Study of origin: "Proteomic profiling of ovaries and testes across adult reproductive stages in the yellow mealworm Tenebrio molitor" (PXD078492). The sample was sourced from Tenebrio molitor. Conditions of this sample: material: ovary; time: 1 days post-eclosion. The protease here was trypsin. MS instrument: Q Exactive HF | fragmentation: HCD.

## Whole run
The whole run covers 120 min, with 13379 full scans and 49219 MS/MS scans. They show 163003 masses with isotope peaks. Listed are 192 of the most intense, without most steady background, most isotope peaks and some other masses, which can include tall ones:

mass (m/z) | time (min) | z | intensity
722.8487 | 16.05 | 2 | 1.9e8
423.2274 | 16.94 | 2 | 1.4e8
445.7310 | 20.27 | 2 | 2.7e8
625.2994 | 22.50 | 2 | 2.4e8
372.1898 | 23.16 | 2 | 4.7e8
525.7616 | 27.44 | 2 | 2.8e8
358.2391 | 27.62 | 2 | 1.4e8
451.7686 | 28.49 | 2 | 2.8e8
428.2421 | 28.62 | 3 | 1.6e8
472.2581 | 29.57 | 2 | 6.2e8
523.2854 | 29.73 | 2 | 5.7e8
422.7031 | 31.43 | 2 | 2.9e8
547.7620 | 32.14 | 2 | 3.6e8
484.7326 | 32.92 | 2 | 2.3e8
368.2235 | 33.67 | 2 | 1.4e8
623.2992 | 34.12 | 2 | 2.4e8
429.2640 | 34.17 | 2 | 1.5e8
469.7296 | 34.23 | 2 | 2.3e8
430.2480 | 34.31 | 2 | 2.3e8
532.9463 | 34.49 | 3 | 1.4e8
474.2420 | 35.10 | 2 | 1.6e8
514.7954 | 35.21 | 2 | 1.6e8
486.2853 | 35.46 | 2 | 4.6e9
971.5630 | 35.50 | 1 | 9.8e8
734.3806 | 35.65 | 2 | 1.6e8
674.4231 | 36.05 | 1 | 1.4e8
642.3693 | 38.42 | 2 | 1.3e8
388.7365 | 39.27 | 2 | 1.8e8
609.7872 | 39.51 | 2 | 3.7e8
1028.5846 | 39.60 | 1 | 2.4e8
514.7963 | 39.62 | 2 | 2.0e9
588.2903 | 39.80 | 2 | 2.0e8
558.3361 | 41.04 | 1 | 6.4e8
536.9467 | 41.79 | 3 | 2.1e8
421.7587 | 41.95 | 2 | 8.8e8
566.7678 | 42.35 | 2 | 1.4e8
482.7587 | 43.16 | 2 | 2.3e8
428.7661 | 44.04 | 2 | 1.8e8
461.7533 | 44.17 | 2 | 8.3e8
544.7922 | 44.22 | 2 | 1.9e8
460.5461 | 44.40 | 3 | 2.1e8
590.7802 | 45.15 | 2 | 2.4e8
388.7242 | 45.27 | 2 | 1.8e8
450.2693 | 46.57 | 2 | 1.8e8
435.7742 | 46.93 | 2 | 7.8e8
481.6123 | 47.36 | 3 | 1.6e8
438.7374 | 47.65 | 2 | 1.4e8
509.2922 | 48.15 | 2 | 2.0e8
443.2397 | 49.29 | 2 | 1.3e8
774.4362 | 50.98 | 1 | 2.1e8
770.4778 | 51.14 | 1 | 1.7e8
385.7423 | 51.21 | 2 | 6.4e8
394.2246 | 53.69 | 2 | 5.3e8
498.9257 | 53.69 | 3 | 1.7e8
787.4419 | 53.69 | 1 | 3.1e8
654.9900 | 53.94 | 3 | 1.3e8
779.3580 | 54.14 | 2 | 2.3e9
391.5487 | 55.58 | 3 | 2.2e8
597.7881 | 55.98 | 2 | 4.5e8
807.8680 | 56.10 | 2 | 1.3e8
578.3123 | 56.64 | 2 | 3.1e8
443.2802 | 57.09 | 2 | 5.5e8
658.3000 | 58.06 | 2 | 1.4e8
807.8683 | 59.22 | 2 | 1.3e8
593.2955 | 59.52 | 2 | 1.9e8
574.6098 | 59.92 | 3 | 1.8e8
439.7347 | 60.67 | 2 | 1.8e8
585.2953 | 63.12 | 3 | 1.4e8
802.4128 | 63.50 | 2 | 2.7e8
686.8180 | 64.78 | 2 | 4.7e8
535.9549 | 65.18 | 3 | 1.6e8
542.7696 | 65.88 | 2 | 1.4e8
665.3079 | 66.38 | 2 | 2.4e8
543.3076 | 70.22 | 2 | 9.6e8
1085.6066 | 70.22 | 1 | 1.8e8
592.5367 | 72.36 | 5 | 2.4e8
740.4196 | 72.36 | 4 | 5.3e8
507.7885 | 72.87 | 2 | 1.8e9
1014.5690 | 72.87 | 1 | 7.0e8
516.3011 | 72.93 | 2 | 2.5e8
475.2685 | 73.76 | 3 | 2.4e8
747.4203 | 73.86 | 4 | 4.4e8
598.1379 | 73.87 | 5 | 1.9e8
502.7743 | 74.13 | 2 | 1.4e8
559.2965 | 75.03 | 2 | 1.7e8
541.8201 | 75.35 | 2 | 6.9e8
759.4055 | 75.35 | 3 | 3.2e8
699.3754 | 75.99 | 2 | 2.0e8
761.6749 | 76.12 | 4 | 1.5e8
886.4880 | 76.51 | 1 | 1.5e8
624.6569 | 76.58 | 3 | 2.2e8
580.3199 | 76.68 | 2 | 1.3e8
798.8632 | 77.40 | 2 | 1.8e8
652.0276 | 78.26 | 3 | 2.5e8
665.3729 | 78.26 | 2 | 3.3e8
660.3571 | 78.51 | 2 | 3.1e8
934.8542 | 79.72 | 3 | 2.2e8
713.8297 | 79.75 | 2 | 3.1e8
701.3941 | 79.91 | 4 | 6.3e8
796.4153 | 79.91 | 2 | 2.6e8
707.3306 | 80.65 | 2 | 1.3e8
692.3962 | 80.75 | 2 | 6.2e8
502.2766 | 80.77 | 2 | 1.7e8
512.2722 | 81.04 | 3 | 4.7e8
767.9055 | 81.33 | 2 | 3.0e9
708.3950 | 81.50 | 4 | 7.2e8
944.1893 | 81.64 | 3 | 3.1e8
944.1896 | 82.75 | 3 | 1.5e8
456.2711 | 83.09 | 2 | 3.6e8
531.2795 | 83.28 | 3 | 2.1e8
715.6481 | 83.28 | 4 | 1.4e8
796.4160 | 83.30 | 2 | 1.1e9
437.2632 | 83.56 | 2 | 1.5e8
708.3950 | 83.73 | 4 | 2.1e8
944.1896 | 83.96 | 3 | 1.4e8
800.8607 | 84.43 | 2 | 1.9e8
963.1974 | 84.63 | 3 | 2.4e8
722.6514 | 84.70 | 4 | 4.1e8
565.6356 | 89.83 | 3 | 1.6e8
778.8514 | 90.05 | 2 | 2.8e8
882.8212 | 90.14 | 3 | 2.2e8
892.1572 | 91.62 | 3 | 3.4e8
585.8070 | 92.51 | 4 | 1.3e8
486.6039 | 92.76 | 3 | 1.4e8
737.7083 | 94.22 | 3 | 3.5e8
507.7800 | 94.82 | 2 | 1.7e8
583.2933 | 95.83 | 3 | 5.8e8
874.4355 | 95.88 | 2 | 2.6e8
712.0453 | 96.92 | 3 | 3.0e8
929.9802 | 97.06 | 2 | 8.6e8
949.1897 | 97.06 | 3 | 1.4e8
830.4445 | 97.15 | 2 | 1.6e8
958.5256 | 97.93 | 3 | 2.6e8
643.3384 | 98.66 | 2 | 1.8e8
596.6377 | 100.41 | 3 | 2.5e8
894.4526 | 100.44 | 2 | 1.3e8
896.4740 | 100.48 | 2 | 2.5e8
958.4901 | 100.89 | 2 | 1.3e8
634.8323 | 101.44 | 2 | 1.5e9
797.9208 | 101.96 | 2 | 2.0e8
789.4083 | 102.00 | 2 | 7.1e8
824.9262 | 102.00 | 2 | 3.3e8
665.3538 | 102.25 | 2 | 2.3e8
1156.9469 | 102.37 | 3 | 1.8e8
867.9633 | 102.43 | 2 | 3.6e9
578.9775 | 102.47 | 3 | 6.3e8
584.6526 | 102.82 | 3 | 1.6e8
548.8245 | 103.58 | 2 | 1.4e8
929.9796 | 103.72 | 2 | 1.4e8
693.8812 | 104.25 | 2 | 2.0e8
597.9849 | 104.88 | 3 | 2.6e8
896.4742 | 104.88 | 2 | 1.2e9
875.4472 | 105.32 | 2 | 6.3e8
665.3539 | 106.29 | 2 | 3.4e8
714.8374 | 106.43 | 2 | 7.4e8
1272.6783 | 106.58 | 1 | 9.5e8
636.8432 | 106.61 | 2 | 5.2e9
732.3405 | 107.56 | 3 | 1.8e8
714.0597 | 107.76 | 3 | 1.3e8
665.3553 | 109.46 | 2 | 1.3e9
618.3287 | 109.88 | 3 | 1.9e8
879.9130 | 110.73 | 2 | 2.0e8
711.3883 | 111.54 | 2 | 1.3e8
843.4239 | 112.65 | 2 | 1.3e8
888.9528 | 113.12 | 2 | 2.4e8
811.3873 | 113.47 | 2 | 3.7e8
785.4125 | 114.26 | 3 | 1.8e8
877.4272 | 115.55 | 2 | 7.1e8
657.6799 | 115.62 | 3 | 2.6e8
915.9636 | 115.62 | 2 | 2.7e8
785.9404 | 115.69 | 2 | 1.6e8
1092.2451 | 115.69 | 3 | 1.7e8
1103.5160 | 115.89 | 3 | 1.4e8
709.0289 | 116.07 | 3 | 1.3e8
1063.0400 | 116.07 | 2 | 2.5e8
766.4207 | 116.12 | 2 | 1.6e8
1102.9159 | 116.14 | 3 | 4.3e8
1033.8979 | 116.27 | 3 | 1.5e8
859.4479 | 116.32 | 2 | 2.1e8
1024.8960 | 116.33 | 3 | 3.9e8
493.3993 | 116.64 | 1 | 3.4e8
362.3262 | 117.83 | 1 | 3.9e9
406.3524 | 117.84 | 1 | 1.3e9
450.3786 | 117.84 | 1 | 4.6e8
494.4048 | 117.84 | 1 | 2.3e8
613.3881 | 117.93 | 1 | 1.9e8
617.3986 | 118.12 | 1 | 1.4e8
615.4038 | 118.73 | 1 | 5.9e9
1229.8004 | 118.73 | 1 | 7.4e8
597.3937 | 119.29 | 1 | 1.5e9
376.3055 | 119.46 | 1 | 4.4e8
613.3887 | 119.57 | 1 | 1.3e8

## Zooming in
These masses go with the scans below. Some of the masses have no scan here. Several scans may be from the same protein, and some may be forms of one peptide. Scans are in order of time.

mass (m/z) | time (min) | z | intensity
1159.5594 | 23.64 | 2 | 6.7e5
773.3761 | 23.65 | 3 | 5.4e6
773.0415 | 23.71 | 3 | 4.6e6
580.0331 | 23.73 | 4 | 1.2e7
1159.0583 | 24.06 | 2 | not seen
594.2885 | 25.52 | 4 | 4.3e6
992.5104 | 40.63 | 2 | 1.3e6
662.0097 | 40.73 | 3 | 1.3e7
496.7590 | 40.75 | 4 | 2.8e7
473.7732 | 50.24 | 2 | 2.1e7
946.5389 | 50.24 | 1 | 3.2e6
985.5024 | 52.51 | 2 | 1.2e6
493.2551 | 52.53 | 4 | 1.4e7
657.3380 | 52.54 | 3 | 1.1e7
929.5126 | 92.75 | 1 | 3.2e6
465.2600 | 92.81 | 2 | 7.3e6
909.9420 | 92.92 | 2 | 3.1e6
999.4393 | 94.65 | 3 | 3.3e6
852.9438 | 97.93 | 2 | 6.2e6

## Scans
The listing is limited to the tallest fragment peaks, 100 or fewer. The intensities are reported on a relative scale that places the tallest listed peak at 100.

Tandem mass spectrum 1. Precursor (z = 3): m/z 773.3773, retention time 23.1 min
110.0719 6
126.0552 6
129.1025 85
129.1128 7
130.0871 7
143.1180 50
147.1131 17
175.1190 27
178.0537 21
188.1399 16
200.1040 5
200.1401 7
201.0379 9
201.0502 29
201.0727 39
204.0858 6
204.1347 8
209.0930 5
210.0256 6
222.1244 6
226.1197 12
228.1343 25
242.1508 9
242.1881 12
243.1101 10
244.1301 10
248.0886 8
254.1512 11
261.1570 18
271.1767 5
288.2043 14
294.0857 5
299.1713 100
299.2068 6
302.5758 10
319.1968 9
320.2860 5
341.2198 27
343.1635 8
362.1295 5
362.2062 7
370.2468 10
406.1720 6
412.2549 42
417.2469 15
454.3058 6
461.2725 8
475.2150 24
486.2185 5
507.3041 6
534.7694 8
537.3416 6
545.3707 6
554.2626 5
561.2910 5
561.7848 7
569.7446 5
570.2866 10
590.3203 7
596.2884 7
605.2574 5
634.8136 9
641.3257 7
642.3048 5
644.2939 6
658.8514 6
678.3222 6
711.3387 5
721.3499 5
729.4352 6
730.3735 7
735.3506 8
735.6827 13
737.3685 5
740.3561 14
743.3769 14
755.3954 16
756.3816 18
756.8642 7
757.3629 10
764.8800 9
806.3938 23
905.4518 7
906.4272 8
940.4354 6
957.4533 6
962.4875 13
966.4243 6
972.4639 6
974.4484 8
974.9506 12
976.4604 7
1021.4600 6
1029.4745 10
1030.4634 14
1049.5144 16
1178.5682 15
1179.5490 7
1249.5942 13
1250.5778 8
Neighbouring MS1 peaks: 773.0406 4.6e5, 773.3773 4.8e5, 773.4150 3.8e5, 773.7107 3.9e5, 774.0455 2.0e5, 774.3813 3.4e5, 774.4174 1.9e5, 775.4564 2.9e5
Peak identities: imm. H at 110.0719, y(1)-H2O at 129.1025, y(1)-NH3 at 130.0871, y(1) at 147.1131, b(2) at 242.1881, y(2)-NH3 at 244.1301, b(4)(2+) at 254.1512, y(2) at 261.1570, b(3) at 370.2468, y(4) at 461.2725, b(4) at 507.3041, b(9)(2+) at 534.7694, b(10)-H2O(2+) at 561.2910, b(10)-NH3(2+) at 561.7848, b(10)(2+) at 570.2866, y(5) at 590.3203, b(11)(2+) at 634.8136, b(12)(2+) at 678.3222, y(20)(3+) at 735.3506, y(20)(3+) 13C at 735.6827, b(14)(2+) at 756.3816, y(7) at 806.3938, y(8) at 905.4518, b(8) at 940.4354, y(9) at 962.4875, b(18)(2+) at 972.4639, y(18)(2+) at 974.4484, y(18)(2+) 13C at 974.9506, y(19)-H2O(2+) at 1029.4745, y(10) at 1049.5144, y(11) at 1178.5682, y(12) at 1249.5942, b(11)-H2O at 1250.5778
Top hit: LKQHSDAC(+57.02)KAESGVSEESLNK with an M+1 precursor, very high, 99%
Source protein: Uncharacterized protein (GEV33_006798, A0A8J6HLZ5)

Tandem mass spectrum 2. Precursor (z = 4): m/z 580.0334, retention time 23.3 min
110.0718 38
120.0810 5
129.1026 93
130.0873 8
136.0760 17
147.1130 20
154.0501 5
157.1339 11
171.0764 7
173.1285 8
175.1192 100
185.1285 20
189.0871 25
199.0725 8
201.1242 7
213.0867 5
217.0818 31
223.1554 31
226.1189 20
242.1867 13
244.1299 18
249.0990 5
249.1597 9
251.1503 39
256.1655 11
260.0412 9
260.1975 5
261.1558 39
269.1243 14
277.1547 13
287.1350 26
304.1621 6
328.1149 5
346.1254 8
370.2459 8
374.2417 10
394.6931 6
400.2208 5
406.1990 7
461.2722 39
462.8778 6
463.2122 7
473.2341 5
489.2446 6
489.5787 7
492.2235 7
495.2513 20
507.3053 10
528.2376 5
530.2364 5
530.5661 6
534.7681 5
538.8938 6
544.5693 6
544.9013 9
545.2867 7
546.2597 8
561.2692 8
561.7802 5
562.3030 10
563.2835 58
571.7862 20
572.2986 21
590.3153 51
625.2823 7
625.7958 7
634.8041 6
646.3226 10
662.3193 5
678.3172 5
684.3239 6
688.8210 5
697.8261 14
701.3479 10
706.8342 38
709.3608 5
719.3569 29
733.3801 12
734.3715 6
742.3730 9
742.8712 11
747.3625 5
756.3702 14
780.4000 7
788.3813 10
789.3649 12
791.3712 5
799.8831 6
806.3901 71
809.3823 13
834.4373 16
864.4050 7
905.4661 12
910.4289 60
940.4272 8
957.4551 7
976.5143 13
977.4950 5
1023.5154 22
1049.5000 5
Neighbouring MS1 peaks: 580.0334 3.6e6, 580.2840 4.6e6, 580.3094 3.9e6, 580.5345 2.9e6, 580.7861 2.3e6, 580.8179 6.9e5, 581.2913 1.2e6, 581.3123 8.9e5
Peak identities: imm. H at 110.0718, y(1)-H2O at 129.1026, y(1)-NH3 at 130.0873, y(1) at 147.1130, b(2) at 242.1867, y(2)-NH3 at 244.1299, y(2) at 261.1558, internal SEE-H2O at 328.1149, internal SEE at 346.1254, b(3) at 370.2459, y(3) at 374.2417, y(7)-H2O(2+) at 394.6931, y(4) at 461.2722, y(9)-NH3(2+) at 473.2341, b(4) at 507.3053, b(9)(2+) at 534.7681, y(5)-H2O at 572.2986, y(5) at 590.3153, b(11)-H2O(2+) at 625.7958, b(11)(2+) at 634.8041, b(12)(2+) at 678.3172, b(13)-H2O(2+) at 697.8261, y(6)-H2O at 701.3479, b(13)(2+) at 706.8342, b(6) at 709.3608, y(6) at 719.3569, b(14)-H2O(2+) at 747.3625, b(14)(2+) at 756.3702, b(7) at 780.4000, y(7)-H2O at 788.3813, y(7)-NH3 at 789.3649, b(15)-NH3(2+) at 791.3712, b(15)(2+) at 799.8831, y(7) at 806.3901, b(16)(2+) at 864.4050, y(8) at 905.4661, b(8) at 940.4272
Top hit: LKQHSDAC(+57.02)KAESGVSEESLNK, very high, 99%
Source protein: Uncharacterized protein (GEV33_006798, A0A8J6HLZ5)

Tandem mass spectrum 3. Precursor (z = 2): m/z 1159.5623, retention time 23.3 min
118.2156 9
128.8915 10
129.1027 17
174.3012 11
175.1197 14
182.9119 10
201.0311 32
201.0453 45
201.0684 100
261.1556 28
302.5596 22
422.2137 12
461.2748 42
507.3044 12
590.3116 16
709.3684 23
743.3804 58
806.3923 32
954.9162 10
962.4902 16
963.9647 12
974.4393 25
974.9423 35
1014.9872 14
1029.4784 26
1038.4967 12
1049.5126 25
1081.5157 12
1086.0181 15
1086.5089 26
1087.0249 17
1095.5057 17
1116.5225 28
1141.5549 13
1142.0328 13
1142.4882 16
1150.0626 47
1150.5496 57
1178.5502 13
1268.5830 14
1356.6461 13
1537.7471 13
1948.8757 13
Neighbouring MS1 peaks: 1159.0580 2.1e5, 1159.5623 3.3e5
Peak identities: y(1)-H2O at 129.1027, y(2) at 261.1556, y(4) at 461.2748, b(4) at 507.3044, y(5) at 590.3116, b(6) at 709.3684, y(7) at 806.3923, y(9) at 962.4902, y(18)(2+) at 974.4393, y(18)(2+) 13C at 974.9423, y(19)-H2O(2+) at 1029.4784, y(10) at 1049.5126, b(20)(2+) at 1086.0181, prec-H2O(2+) at 1150.0626, prec-NH3(2+) at 1150.5496, y(11) at 1178.5502, b(11) at 1268.5830
Top hit: LKQHSDAC(+57.02)KAESGVSEESLNK with an M+1 precursor, very high, 99%
Source protein: Uncharacterized protein (GEV33_006798, A0A8J6HLZ5)

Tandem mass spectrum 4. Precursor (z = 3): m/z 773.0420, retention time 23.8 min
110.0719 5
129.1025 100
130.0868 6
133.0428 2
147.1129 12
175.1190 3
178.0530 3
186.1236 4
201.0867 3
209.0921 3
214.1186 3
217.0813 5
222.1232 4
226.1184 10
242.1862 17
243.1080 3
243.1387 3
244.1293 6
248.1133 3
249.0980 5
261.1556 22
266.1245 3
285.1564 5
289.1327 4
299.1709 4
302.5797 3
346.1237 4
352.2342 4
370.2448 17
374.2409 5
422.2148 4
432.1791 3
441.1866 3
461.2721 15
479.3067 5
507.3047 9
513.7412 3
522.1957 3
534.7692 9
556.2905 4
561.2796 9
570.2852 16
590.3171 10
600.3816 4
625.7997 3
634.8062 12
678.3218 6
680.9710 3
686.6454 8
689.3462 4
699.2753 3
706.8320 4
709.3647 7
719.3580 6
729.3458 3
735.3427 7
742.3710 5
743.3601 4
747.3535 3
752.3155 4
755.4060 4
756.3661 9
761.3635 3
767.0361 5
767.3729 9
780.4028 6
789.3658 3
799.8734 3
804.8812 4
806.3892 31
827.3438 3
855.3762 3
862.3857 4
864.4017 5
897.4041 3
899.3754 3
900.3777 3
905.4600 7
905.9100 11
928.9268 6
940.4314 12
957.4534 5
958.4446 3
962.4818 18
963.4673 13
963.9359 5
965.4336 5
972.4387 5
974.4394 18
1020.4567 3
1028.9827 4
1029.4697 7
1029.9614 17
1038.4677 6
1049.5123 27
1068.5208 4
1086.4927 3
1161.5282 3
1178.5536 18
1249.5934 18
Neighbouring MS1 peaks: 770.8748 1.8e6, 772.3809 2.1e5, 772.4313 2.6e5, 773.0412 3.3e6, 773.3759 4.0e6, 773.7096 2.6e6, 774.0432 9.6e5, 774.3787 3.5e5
The same neutral mass as scan 2, in a different charge state and at about the same time. Recurring here: that scan's y(1), y(2), y(3), y(4), y(5), y(6), y(7) and y(8).
Peak identities: imm. H at 110.0719, y(1)-H2O at 129.1025, y(1)-NH3 at 130.0868, imm. C(cam) at 133.0428, y(1) at 147.1129, internal AE at 201.0867, internal ES at 217.0813, b(2) at 242.1862, y(2)-NH3 at 244.1293, y(2) at 261.1556, internal QH at 266.1245, internal C(+57.02)K at 289.1327, internal SEE at 346.1237, b(3)-H2O at 352.2342, b(3) at 370.2448, y(3) at 374.2409, y(4) at 461.2721, a(4) at 479.3067, b(4) at 507.3047, b(9)(2+) at 534.7692, b(10)-H2O(2+) at 561.2796, b(10)(2+) at 570.2852, y(5) at 590.3171, b(11)-H2O(2+) at 625.7997, b(11)(2+) at 634.8062, b(12)(2+) at 678.3218, y(13)(2+) at 689.3462, b(13)(2+) at 706.8320, b(6) at 709.3647, y(6) at 719.3580, y(20)(3+) at 735.3427, b(14)(2+) at 756.3661, prec-H2O(3+) at 767.0361, prec-NH3(3+) at 767.3729, b(7) at 780.4028, y(7)-NH3 at 789.3658, y(15)(2+) at 804.8812, y(7) at 806.3892, y(16)(2+) at 862.3857, b(16)(2+) at 864.4017, y(17)-NH3(2+) at 897.4041, y(8) at 905.4600, y(17)(2+) at 905.9100, b(17)(2+) at 928.9268, b(8) at 940.4314, y(9) at 962.4818, b(18)-NH3(2+) at 963.9359, y(18)-H2O(2+) at 965.4336, b(18)(2+) at 972.4387, y(18)(2+) at 974.4394, b(19)(2+) at 1028.9827, y(19)-H2O(2+) at 1029.4697, y(19)-NH3(2+) at 1029.9614, y(19)(2+) at 1038.4677, y(10) at 1049.5123, b(9) at 1068.5208, y(11)-NH3 at 1161.5282, y(11) at 1178.5536, y(12) at 1249.5934
Top hit: LKQHSDAC(+57.02)KAESGVSEESLNK, very high, 99%
Source protein: Uncharacterized protein (GEV33_006798, A0A8J6HLZ5)

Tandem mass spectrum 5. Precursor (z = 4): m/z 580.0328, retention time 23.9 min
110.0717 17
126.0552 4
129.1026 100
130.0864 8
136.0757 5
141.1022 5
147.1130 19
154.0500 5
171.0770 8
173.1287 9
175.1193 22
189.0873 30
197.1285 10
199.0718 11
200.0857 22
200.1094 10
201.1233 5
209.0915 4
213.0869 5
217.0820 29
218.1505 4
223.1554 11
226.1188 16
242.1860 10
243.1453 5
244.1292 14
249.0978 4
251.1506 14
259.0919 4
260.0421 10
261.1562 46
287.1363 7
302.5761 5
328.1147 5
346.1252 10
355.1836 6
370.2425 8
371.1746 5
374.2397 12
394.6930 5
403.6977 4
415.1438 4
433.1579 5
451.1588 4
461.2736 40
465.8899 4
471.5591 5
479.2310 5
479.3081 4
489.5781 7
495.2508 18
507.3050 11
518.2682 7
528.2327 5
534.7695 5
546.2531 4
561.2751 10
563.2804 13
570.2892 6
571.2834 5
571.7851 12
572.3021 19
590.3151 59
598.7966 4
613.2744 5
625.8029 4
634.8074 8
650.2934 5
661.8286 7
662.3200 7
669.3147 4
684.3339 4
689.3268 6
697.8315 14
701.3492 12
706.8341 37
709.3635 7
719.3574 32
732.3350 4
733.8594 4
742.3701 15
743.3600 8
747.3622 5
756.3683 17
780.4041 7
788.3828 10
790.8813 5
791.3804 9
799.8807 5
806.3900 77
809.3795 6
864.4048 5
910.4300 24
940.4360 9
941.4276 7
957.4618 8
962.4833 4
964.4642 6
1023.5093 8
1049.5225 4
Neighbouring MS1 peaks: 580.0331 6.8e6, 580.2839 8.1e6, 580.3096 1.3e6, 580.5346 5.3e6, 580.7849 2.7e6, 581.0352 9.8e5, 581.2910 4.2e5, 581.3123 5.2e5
Same neutral mass as scan 4, in a different charge state and at about the same time. The peaks in common include scan 4's y(2), y(3), y(4), y(5), y(6), y(7), y(9) and y(10).
Peak identities: imm. H at 110.0717, y(1)-H2O at 129.1026, y(1)-NH3 at 130.0864, y(1) at 147.1130, internal SL-CO at 173.1287, internal ES-CO at 189.0873, internal ES-H2O at 199.0718, internal SL at 201.1233, internal ES at 217.0820, b(2) at 242.1860, y(2)-H2O at 243.1453, y(2)-NH3 at 244.1292, internal EE at 259.0919, y(2) at 261.1562, internal SEE-H2O at 328.1147, internal SEE at 346.1252, b(6)(2+) at 355.1836, b(3) at 370.2425, y(3) at 374.2397, y(7)-H2O(2+) at 394.6930, y(7)(2+) at 403.6977, internal SEES at 433.1579, y(4) at 461.2736, b(13)(3+) at 471.5591, a(4) at 479.3081, b(4) at 507.3050, b(9)(2+) at 534.7695, b(10)-H2O(2+) at 561.2751, b(10)(2+) at 570.2892, y(5)-H2O at 572.3021, y(5) at 590.3151, b(11)-H2O(2+) at 625.8029, b(11)(2+) at 634.8074, b(12)-H2O(2+) at 669.3147, b(13)-H2O(2+) at 697.8315, y(6)-H2O at 701.3492, b(13)(2+) at 706.8341, b(6) at 709.3635, y(6) at 719.3574, b(14)-H2O(2+) at 747.3622, b(14)(2+) at 756.3683, b(7) at 780.4041, y(7)-H2O at 788.3828, b(15)-H2O(2+) at 790.8813, b(15)-H2O(2+) 13C at 791.3804, b(15)(2+) at 799.8807, y(7) at 806.3900, b(16)(2+) at 864.4048, b(8) at 940.4360, y(9) at 962.4833, y(10) at 1049.5225
Top hit: LKQHSDAC(+57.02)KAESGVSEESLNK, very high, 99%
Source protein: Uncharacterized protein (GEV33_006798, A0A8J6HLZ5)

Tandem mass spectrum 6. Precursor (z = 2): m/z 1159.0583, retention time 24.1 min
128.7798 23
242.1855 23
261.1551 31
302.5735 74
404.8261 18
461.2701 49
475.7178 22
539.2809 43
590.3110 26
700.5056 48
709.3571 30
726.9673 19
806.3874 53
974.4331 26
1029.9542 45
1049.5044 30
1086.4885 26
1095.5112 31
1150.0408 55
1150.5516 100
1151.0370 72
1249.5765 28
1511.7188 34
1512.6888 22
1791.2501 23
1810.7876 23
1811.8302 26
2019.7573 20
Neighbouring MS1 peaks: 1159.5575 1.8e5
The same neutral mass as scan 5, at another charge and at about the same time. The peaks in common include that scan's b(2), b(6), y(2), y(4), y(5), y(7) and y(10).
Peak identities: b(2) at 242.1855, y(2) at 261.1551, y(4) at 461.2701, y(5) at 590.3110, b(6) at 709.3571, y(7) at 806.3874, y(18)(2+) at 974.4331, y(19)-NH3(2+) at 1029.9542, y(10) at 1049.5044, prec-H2O(2+) at 1150.0408, prec-NH3(2+) at 1150.5516, y(12) at 1249.5765, b(14) at 1511.7188, y(17) at 1810.7876
Top hit: LKQHSDAC(+57.02)KAESGVSEESLNK, very high, 99%
Source protein: Uncharacterized protein (GEV33_006798, A0A8J6HLZ5)

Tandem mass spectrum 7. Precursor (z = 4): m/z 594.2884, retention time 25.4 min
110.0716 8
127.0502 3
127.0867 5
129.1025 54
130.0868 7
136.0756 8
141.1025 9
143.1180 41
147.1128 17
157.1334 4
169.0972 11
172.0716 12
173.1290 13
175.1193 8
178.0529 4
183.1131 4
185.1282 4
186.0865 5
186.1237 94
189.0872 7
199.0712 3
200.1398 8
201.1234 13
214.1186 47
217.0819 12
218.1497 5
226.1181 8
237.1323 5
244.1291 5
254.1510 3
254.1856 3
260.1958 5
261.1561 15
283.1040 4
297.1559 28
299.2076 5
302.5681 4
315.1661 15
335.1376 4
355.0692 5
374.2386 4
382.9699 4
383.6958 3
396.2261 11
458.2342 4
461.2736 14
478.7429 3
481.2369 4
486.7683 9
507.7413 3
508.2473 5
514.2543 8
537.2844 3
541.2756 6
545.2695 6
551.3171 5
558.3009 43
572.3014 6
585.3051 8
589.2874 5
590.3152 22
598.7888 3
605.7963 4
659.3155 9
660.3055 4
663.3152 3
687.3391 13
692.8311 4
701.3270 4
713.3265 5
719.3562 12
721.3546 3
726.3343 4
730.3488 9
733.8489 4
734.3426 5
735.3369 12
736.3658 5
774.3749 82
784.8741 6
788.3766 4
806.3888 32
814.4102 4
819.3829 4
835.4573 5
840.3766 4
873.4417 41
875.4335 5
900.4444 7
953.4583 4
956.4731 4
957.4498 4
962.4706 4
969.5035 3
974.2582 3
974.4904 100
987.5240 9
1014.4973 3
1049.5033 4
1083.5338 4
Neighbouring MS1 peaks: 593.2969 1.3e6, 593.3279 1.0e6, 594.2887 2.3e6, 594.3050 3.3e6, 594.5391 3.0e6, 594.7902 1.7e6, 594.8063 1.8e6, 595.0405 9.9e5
Peak identities: imm. H at 110.0716, y(1)-H2O at 129.1025, y(1)-NH3 at 130.0868, b(2)-H2O(2+) at 141.1025, a(1) at 143.1180, y(1) at 147.1128, y(2)-NH3 at 244.1291, y(2) at 261.1561, internal SLN-H2O at 297.1559, b(2) at 299.2076, internal SLN at 315.1661, y(3) at 374.2386, b(6)(2+) at 383.6958, y(4) at 461.2736, y(5)-H2O at 572.3014, y(5) at 590.3152, b(10)(2+) at 598.7888, b(11)(2+) at 663.3152, y(6) at 719.3562, b(13)-H2O(2+) at 726.3343, b(13)(2+) at 735.3369, b(14)(2+) at 784.8741, y(7)-H2O at 788.3766, y(7) at 806.3888, b(15)-H2O(2+) at 819.3829, b(17)(2+) at 957.4498, y(9) at 962.4706, y(10) at 1049.5033
Top hit: (+57.02)-LKQHSDAC(+57.02)KAESGVSEESLNK, very low, 35%; LK(+57.02)QHSDAC(+57.02)KAESGVSEESLNK, very low, 15%; LKQH(+57.02)SDAC(+57.02)KAESGVSEESLNK, very low, 10%; LKQHSD(+57.02)AC(+57.02)KAESGVSEESLNK, very low, 5%; something else, very low, 35%
These differ only in where the modification sits.
Source protein: Uncharacterized protein (GEV33_006798, A0A8J6HLZ5), if the peptide is right

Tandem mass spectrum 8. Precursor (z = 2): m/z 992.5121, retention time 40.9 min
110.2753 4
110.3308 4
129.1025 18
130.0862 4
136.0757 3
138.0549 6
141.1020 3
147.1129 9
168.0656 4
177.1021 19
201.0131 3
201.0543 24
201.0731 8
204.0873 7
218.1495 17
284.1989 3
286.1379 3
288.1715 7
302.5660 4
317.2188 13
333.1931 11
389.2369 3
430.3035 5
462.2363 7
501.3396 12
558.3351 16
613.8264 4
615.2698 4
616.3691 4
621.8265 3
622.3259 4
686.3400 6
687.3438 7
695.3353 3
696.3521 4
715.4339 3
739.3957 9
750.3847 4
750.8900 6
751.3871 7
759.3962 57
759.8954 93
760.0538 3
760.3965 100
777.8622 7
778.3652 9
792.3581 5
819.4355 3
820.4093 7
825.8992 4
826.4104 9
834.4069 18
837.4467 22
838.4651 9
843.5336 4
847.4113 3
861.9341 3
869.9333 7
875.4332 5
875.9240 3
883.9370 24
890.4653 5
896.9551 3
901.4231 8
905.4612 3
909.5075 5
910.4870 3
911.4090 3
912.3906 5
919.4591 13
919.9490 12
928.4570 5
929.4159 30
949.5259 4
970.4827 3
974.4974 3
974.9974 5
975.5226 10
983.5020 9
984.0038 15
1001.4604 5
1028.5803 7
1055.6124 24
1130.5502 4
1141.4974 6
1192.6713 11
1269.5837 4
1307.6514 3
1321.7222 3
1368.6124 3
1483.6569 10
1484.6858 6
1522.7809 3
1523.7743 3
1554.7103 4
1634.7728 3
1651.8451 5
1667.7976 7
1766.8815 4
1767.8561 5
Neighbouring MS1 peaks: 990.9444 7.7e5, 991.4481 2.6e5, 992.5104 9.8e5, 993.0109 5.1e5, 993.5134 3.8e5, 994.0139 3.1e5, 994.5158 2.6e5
Peak identities: y(1)-H2O at 129.1025, y(1)-NH3 at 130.0862, y(1) at 147.1129, a(1) at 177.1021, y(2) at 218.1495, internal ALV at 284.1989, internal VDA at 286.1379, y(3) at 317.2188, b(2) at 333.1931, y(4) at 430.3035, b(3) at 462.2363, y(5) at 501.3396, y(6) at 616.3691, y(13)-NH3(2+) at 696.3521, y(7) at 715.4339, b(13)(2+) at 777.8622, b(13)(2+) 13C at 778.3652, b(6) at 792.3581, b(14)-NH3(2+) at 825.8992, y(15)(2+) at 826.4104, b(14)(2+) at 834.4069, y(8) at 843.5336, b(15)-NH3(2+) at 875.4332, b(15)(2+) at 883.9370, y(16)(2+) at 890.4653, a(7) at 901.4231, b(7)-H2O at 911.4090, b(7)-NH3 at 912.3906, b(16)(2+) at 919.4591, b(7) at 929.4159, prec-H2O(2+) at 983.5020, prec-NH3(2+) at 984.0038, y(10) at 1055.6124, b(9) at 1141.4974, y(11) at 1192.6713, b(10) at 1269.5837, y(12) at 1321.7222, b(12) at 1483.6569, y(14) at 1522.7809, y(14) 13C at 1523.7743, b(13) at 1554.7103, y(15) at 1651.8451, b(14) at 1667.7976, b(15) at 1766.8815
Top hit: (+57.02)-FKENSEHPDKVDALVAK, moderate, 80%; something else, very low, 20%
Source protein: a variant or close relative of Uncharacterized protein (GEV33_006798, A0A8J6HLZ5), if the peptide is right

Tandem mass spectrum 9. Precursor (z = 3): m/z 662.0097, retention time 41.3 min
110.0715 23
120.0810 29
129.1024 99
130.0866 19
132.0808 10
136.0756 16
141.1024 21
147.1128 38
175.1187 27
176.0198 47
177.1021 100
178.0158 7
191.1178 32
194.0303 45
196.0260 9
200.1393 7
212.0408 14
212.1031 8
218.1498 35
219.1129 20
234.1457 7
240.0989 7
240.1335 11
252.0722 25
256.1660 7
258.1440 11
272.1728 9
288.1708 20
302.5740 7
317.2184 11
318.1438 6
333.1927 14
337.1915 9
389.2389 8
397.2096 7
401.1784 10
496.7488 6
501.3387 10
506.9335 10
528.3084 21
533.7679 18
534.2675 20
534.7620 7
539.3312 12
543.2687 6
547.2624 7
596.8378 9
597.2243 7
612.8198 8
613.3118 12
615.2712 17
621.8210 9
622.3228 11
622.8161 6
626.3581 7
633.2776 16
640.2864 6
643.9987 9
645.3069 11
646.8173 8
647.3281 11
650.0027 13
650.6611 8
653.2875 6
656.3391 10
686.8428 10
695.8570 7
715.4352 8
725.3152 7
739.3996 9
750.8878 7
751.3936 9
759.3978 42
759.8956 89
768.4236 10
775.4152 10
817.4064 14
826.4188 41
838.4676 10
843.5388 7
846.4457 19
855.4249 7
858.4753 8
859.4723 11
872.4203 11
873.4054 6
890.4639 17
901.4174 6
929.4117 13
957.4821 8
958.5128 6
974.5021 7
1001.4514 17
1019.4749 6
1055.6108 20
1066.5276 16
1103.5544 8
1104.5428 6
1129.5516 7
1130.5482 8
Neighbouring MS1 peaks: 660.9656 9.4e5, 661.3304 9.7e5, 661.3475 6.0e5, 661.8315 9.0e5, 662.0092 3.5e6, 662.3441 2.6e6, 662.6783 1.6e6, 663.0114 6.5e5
Peak identities: imm. H at 110.0715, imm. F at 120.0810, y(1)-H2O at 129.1024, y(1)-NH3 at 130.0866, y(1) at 147.1128, a(1) at 177.1021, y(2)-H2O at 200.1393, y(2) at 218.1498, y(3) at 317.2184, b(2) at 333.1927, y(5) at 501.3387, y(10)(2+) at 528.3084, y(11)(2+) at 596.8378, prec-NH3(3+) at 656.3391, y(7) at 715.4352, y(15)-H2O(2+) at 817.4064, y(15)(2+) at 826.4188, y(16)(2+) at 890.4639, a(7) at 901.4174, b(7) at 929.4117, y(10) at 1055.6108
Top hit: (+57.02)-FKENSEHPDKVDALVAK, high, 85%; something else, very low, 15%
Source protein: a variant or close relative of Uncharacterized protein (GEV33_006798, A0A8J6HLZ5)

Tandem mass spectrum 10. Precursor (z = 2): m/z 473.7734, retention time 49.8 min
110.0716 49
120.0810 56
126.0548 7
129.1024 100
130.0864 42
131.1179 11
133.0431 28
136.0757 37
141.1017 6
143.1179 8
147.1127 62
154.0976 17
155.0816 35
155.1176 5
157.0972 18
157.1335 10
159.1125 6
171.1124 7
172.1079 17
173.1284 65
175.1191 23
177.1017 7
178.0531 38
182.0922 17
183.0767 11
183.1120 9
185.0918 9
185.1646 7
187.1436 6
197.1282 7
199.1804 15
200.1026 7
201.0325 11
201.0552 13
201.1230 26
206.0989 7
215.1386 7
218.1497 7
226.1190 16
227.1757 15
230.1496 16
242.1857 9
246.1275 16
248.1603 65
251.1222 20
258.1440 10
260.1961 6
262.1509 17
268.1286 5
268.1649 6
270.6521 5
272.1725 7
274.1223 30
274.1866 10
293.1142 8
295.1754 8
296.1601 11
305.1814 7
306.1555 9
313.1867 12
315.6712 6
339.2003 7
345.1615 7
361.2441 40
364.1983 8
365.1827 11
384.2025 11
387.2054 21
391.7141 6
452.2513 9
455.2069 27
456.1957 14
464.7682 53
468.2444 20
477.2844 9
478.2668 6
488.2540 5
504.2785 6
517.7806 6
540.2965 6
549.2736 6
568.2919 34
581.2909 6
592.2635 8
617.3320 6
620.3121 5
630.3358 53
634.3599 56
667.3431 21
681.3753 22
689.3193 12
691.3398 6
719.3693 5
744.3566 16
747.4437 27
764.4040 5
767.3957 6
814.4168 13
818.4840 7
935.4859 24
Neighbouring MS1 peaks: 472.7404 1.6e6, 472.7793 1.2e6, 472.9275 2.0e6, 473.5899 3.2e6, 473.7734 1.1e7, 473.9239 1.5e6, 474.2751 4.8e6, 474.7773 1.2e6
Peak identities: y(1)-H2O at 129.1024, y(1)-NH3 at 130.0864, imm. C(cam) at 133.0431, y(1) at 147.1127, a(2) at 172.1079, b(2)-H2O at 182.0922, b(2)-NH3 at 183.0767, b(2) at 200.1026, y(2)-H2O at 230.1496, y(2) at 248.1603, b(3)-H2O at 295.1754, b(3)-NH3 at 296.1601, b(3) at 313.1867, internal ALC(+57.02) at 345.1615, y(3) at 361.2441, internal LC(+57.02)I at 387.2054, b(4)-H2O at 455.2069, b(4)-NH3 at 456.1957, prec-H2O(2+) at 464.7682, internal C(+57.02)ILT at 488.2540, b(5)-H2O at 568.2919, y(5)-NH3 at 617.3320, y(5) at 634.3599, b(6)-H2O at 681.3753, y(6) at 747.4437, y(7) at 818.4840
Top hit: QALC(+57.02)ILTK, very high, 99%
Source protein: Uncharacterized protein (GEV33_006798, A0A8J6HLZ5)

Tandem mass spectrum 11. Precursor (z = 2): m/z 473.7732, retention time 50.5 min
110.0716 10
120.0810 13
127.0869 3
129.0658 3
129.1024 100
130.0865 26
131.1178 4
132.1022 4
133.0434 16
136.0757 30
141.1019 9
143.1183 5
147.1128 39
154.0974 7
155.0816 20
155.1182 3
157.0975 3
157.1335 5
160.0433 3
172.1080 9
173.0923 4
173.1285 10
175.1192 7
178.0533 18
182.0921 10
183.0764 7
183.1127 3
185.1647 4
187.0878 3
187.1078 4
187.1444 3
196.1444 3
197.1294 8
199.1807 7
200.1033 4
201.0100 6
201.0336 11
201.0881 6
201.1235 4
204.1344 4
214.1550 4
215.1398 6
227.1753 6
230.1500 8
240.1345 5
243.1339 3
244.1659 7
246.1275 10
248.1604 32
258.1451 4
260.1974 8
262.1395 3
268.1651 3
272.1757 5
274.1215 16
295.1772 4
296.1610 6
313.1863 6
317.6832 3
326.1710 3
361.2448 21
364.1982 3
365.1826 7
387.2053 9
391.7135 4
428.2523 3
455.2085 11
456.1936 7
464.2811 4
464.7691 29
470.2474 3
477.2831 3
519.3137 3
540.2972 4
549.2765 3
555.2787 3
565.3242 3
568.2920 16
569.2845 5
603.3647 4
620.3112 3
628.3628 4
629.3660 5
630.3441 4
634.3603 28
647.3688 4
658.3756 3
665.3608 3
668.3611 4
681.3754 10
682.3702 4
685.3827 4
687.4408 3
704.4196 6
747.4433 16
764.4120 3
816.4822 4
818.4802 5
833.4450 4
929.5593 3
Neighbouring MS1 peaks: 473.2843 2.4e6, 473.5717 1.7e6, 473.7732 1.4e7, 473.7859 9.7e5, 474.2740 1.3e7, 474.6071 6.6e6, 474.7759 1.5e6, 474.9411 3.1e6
The same precursor as scan 10. Recurring here: that scan's b(2), b(3), y(1), y(2), y(3), y(5), y(6) and y(7).
Peak identities: y(1)-H2O at 129.1024, y(1)-NH3 at 130.0865, imm. C(cam) at 133.0434, y(1) at 147.1128, a(2) at 172.1080, b(2)-H2O at 182.0921, b(2)-NH3 at 183.0764, b(2) at 200.1033, y(2)-H2O at 230.1500, y(2) at 248.1604, b(3)-H2O at 295.1772, b(3)-NH3 at 296.1610, b(3) at 313.1863, y(5)(2+) at 317.6832, y(3) at 361.2448, internal LC(+57.02)I at 387.2053, b(4)-H2O at 455.2085, b(4)-NH3 at 456.1936, prec-H2O(2+) at 464.7691, b(5)-H2O at 568.2920, y(5) at 634.3603, b(6)-H2O at 681.3754, y(6) at 747.4433, y(7) at 818.4802
Top hit: QALC(+57.02)ILTK, very high, 99%
Source protein: Uncharacterized protein (GEV33_006798, A0A8J6HLZ5)

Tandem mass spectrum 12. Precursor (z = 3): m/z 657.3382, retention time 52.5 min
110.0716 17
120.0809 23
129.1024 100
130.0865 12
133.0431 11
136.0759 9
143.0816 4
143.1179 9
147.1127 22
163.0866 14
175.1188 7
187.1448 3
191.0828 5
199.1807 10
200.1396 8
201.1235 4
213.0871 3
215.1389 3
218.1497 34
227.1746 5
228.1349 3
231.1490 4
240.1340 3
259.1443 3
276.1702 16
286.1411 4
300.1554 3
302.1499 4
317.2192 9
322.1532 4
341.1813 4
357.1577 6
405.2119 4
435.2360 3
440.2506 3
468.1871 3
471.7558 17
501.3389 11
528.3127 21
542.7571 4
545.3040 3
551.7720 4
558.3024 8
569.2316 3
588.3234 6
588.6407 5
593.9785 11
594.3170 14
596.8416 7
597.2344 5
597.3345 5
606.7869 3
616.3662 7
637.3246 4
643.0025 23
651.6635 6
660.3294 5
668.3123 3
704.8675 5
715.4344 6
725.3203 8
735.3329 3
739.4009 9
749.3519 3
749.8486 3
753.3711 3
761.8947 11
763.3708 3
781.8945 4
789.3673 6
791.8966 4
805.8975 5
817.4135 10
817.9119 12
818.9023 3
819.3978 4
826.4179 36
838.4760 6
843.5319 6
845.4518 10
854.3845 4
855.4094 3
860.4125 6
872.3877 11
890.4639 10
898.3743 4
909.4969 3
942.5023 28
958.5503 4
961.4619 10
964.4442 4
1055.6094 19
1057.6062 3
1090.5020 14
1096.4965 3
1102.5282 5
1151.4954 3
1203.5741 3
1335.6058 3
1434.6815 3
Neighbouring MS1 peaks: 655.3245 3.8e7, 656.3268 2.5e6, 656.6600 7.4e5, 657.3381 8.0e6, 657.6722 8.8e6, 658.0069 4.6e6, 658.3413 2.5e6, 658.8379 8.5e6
Compared with scan 9, the neutral mass is about 14.01 Da lighter. Recurring here: that scan's y(3), y(5), y(7), y(10), y(10)(2+), y(11)(2+), y(15)(2+) and y(16)(2+).
Peak identities: imm. H at 110.0716, imm. F at 120.0809, y(1)-H2O at 129.1024, y(1)-NH3 at 130.0865, y(1) at 147.1127, a(1) at 163.0866, b(1) at 191.0828, y(2)-H2O at 200.1396, y(2)-NH3 at 201.1235, y(2) at 218.1497, internal VDA at 286.1411, internal DAL at 300.1554, b(2)-NH3 at 302.1499, y(3) at 317.2192, internal PDK at 341.1813, internal PDKV at 440.2506, internal NSEH at 468.1871, y(5) at 501.3389, y(10)(2+) at 528.3127, y(11)-NH3(2+) at 588.3234, y(16)(3+) at 593.9785, y(16)(3+) 13C at 594.3170, y(11)(2+) at 596.8416, y(6) at 616.3662, prec-NH3(3+) at 651.6635, y(13)(2+) at 704.8675, y(7) at 715.4344, b(12)(2+) at 735.3329, y(14)(2+) at 761.8947, y(15)-H2O(2+) at 817.4135, y(15)-NH3(2+) at 817.9119, y(15)(2+) at 826.4179, y(8) at 843.5319, y(16)(2+) at 890.4639, b(7)-NH3 at 898.3743, y(9) at 958.5503, y(10) at 1055.6094
Top hit: (+43.01)-FKENSEHPDKVDALVAK, high, 85%; something else, very low, 15%
Source protein: a variant or close relative of Uncharacterized protein (GEV33_006798, A0A8J6HLZ5)

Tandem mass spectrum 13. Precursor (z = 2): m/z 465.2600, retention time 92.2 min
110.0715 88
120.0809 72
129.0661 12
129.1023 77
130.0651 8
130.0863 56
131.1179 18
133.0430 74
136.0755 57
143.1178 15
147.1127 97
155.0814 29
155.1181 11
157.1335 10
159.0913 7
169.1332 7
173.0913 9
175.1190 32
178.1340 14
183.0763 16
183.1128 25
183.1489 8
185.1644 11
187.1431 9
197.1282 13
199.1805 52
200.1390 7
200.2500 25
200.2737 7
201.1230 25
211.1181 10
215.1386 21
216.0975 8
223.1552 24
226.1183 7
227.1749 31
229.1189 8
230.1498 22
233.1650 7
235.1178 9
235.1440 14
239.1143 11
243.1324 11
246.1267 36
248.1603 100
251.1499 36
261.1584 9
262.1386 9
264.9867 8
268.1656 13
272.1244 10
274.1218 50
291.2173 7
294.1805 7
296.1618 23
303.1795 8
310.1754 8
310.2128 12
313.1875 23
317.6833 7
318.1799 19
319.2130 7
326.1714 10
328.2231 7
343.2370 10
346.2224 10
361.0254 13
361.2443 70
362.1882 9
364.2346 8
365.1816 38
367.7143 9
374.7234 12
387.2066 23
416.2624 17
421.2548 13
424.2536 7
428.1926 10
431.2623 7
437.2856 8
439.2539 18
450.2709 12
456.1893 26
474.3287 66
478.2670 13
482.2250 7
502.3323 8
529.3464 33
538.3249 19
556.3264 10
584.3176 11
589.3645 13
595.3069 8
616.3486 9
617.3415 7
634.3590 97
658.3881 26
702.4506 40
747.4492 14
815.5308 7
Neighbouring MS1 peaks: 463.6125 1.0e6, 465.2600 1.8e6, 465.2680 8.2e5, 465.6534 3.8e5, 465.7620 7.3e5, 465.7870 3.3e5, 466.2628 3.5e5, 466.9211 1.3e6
Against scan 11, the neutral mass is about 17.03 Da lighter. The peaks in common include that scan's y(1), y(2), y(3), y(5), y(5)(2+) and y(6). Shifted by that mass: that scan's b(2) to 183.0763, b(3) to 296.1618.
Peak identities: y(1)-H2O at 129.1023, y(1)-NH3 at 130.0863, imm. C(cam) at 133.0430, y(1) at 147.1127, a(2) at 155.0814, b(2) at 183.0763, y(2)-H2O at 230.1498, y(2) at 248.1603, a(3) at 268.1656, b(3) at 296.1618, internal ILT-H2O at 310.2128, y(5)(2+) at 317.6833, internal ILT at 328.2231, y(3)-H2O at 343.2370, y(3) at 361.2443, internal LC(+57.02)I at 387.2066, a(4) at 428.1926, b(4) at 456.1893, y(4) at 474.3287, y(5)-H2O at 616.3486, y(5) at 634.3590, y(6) at 747.4492
Top hit: (-17.03)-QALC(+57.02)ILTK, very high, 99%
Source protein: Uncharacterized protein (GEV33_006798, A0A8J6HLZ5)

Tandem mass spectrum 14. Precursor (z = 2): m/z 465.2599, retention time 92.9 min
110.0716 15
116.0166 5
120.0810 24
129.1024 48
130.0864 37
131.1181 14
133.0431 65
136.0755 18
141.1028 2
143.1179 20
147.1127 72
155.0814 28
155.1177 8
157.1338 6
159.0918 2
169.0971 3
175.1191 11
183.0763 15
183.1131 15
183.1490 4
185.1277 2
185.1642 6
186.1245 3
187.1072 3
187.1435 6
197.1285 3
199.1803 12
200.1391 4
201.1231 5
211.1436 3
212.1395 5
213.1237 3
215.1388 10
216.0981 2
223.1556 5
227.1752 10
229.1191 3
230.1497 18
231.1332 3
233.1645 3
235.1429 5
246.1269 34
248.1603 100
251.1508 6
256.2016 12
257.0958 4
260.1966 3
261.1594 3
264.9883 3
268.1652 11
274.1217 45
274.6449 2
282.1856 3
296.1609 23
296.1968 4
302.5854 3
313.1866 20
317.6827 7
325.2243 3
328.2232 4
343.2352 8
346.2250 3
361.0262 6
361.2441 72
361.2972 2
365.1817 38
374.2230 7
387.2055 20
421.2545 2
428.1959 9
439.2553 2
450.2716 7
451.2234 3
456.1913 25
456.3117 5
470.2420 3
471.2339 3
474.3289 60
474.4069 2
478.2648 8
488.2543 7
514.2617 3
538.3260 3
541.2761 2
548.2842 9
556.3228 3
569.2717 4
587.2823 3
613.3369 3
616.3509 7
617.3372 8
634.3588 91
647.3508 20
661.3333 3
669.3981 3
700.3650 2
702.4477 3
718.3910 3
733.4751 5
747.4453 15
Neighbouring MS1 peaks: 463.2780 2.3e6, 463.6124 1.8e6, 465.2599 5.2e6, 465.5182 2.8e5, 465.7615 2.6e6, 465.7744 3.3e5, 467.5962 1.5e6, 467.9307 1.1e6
Same precursor as scan 13. Recurring here: that scan's b(4), y(1), y(2), y(3), y(4), y(5), y(5)(2+) and y(6).
Peak identities: y(1)-H2O at 129.1024, y(1)-NH3 at 130.0864, imm. C(cam) at 133.0431, y(1) at 147.1127, a(2) at 155.0814, internal AL-CO at 157.1338, b(2) at 183.0763, internal AL at 185.1277, internal LT-CO at 187.1435, internal LT-H2O at 197.1285, internal IL-CO at 199.1803, internal LT at 215.1388, internal IL at 227.1752, y(2)-H2O at 230.1497, y(2)-NH3 at 231.1332, internal LC(+57.02)-CO at 246.1269, y(2) at 248.1603, a(3) at 268.1652, internal LC(+57.02) at 274.1217, b(3) at 296.1609, y(5)(2+) at 317.6827, internal ILT at 328.2232, y(3)-H2O at 343.2352, y(3) at 361.2441, y(6)(2+) at 374.2230, internal LC(+57.02)I at 387.2055, a(4) at 428.1959, b(4) at 456.1913, y(4) at 474.3289, internal C(+57.02)ILT at 488.2543, a(5) at 541.2761, b(5) at 569.2717, y(5)-H2O at 616.3509, y(5)-NH3 at 617.3372, y(5) at 634.3588, y(6) at 747.4453
Top hit: (-17.03)-QALC(+57.02)ILTK, very high, 99%
Source protein: Uncharacterized protein (GEV33_006798, A0A8J6HLZ5)

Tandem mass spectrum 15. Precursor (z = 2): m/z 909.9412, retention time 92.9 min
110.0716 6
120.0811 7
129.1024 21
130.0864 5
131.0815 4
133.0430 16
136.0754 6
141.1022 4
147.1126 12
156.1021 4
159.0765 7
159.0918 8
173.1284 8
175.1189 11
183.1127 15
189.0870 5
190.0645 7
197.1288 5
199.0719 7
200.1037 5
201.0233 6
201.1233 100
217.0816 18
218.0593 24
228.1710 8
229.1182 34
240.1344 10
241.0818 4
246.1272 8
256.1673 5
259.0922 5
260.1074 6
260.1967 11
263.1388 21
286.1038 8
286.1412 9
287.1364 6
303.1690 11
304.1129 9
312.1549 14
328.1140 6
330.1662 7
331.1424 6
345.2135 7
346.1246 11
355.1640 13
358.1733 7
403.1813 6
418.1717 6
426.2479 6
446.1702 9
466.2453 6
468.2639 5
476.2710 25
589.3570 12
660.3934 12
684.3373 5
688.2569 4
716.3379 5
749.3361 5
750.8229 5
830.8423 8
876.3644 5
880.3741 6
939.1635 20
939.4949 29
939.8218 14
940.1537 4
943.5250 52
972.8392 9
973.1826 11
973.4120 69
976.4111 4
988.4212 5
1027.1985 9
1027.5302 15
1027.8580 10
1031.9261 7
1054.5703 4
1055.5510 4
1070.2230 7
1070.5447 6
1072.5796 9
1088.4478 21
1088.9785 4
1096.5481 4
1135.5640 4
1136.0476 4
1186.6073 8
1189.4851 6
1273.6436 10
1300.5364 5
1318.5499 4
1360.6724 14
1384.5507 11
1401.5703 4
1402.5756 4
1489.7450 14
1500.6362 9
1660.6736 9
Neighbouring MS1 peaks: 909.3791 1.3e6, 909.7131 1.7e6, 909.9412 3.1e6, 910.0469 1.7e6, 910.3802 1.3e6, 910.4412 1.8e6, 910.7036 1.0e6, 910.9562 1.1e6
Peak identities: y(1)-H2O at 129.1024, y(1)-NH3 at 130.0864, y(1) at 147.1126, imm. W at 159.0918, a(2) at 173.1284, b(2)-H2O at 183.1127, b(2) at 201.1233, y(2) at 260.1967, internal ESS-H2O at 286.1038, internal ESS at 304.1129, b(3)-H2O at 312.1549, internal SEE-H2O at 328.1140, b(3) at 330.1662, internal SEE at 346.1246, internal PWAL at 468.2639, y(4) at 476.2710, y(5) at 589.3570, y(6) at 660.3934, internal PWALSE at 684.3373, b(8) at 876.3644, y(8) at 943.5250, b(9) at 973.4120, y(9)-NH3 at 1055.5510, y(9) at 1072.5796, y(10) at 1186.6073, y(11) at 1273.6436, y(12) at 1360.6724
Top hit: ISEESSNEPWALSEIK, very high, 99%
Source protein: Uncharacterized protein (GEV33_006798, A0A8J6HLZ5)

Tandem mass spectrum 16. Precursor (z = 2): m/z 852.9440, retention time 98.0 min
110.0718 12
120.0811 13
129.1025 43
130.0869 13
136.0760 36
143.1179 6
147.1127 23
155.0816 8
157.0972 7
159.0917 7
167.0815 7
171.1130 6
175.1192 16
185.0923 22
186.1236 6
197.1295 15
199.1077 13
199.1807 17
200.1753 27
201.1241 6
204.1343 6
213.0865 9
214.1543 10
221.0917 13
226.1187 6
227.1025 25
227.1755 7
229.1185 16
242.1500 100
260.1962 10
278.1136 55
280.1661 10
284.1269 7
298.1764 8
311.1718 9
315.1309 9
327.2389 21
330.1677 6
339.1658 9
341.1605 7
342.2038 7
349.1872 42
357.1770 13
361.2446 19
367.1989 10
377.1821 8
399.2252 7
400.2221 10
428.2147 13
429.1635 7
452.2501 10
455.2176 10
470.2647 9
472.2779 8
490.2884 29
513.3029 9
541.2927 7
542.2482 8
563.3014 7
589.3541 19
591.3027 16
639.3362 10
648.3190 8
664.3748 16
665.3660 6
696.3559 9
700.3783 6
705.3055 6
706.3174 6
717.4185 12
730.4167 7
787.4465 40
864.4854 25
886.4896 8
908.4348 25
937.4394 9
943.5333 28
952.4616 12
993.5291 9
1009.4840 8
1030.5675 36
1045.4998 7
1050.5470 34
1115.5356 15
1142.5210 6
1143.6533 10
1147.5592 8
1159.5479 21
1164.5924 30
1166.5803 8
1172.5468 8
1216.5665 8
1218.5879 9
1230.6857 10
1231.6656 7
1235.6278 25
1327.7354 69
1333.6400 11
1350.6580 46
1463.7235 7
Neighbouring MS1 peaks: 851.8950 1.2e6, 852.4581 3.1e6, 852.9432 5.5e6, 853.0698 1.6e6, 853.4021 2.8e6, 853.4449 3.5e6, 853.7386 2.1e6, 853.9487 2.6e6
Peak identities: imm. F at 120.0811, y(1)-H2O at 129.1025, y(1)-NH3 at 130.0869, y(1) at 147.1127, a(3) at 214.1543, b(3) at 242.1500, y(2) at 260.1962, internal VET at 330.1677, internal QVE-H2O at 339.1658, internal LID at 342.2038, internal QVE at 357.1770, y(3) at 361.2446, internal GLID at 399.2252, b(5)-H2O at 452.2501, b(5) at 470.2647, y(4)-H2O at 472.2779, y(4) at 490.2884, a(6) at 513.3029, b(6) at 541.2927, y(5) at 589.3541, y(6)-NH3 at 700.3783, y(6) at 717.4185, y(7) at 864.4854, y(8) at 993.5291, y(9) at 1050.5470, y(10)-NH3 at 1147.5592, y(10) at 1164.5924, y(11)-NH3 at 1218.5879, y(11) at 1235.6278, y(12)-NH3 at 1333.6400, y(12) at 1350.6580, y(13) at 1463.7235
Top hit: AGLIDANGEFQVETIK, very high, 99%
Source protein: Uncharacterized protein (GEV33_006798, A0A8J6HLZ5)

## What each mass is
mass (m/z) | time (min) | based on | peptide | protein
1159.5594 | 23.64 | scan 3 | LKQHSDAC(+57.02)KAESGVSEESLNK with an M+1 precursor | Uncharacterized protein (A0A8J6HLZ5)
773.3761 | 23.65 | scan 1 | LKQHSDAC(+57.02)KAESGVSEESLNK with an M+1 precursor | Uncharacterized protein (A0A8J6HLZ5)
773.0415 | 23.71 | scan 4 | LKQHSDAC(+57.02)KAESGVSEESLNK | Uncharacterized protein (A0A8J6HLZ5)
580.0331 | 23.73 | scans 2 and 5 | LKQHSDAC(+57.02)KAESGVSEESLNK | Uncharacterized protein (A0A8J6HLZ5)
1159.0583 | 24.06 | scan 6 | LKQHSDAC(+57.02)KAESGVSEESLNK | Uncharacterized protein (A0A8J6HLZ5)
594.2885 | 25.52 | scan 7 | (+57.02)-LKQHSDAC(+57.02)KAESGVSEESLNK (only a guess) | Uncharacterized protein (A0A8J6HLZ5), if the peptide is right
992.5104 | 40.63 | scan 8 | (+57.02)-FKENSEHPDKVDALVAK (uncertain) | a variant or close relative of Uncharacterized protein (A0A8J6HLZ5), if the peptide is right
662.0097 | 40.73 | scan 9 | (+57.02)-FKENSEHPDKVDALVAK | a variant or close relative of Uncharacterized protein (A0A8J6HLZ5)
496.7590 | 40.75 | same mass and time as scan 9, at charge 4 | (+57.02)-FKENSEHPDKVDALVAK | a variant or close relative of Uncharacterized protein (A0A8J6HLZ5)
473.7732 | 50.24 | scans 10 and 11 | QALC(+57.02)ILTK | Uncharacterized protein (A0A8J6HLZ5)
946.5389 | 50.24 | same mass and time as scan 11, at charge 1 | QALC(+57.02)ILTK | Uncharacterized protein (A0A8J6HLZ5)
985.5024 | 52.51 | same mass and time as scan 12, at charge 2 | (+43.01)-FKENSEHPDKVDALVAK | a variant or close relative of Uncharacterized protein (A0A8J6HLZ5)
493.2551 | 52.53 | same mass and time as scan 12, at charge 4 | (+43.01)-FKENSEHPDKVDALVAK | a variant or close relative of Uncharacterized protein (A0A8J6HLZ5)
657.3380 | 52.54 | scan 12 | (+43.01)-FKENSEHPDKVDALVAK | a variant or close relative of Uncharacterized protein (A0A8J6HLZ5)
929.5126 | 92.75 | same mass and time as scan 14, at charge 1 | (-17.03)-QALC(+57.02)ILTK | Uncharacterized protein (A0A8J6HLZ5)
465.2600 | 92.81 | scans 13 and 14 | (-17.03)-QALC(+57.02)ILTK | Uncharacterized protein (A0A8J6HLZ5)
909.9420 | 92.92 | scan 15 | ISEESSNEPWALSEIK | Uncharacterized protein (A0A8J6HLZ5)
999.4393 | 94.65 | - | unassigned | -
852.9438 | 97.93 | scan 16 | AGLIDANGEFQVETIK | Uncharacterized protein (A0A8J6HLZ5)

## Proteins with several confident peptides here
- Scans 1, 2, 3, 4, 5, 6, 9, 10, 11, 12, 13, 14, 15 and 16: 5 peptides of Uncharacterized protein (GEV33_006798, A0A8J6HLZ5) or of its close relatives. Scans 7 and 8 may belong here too.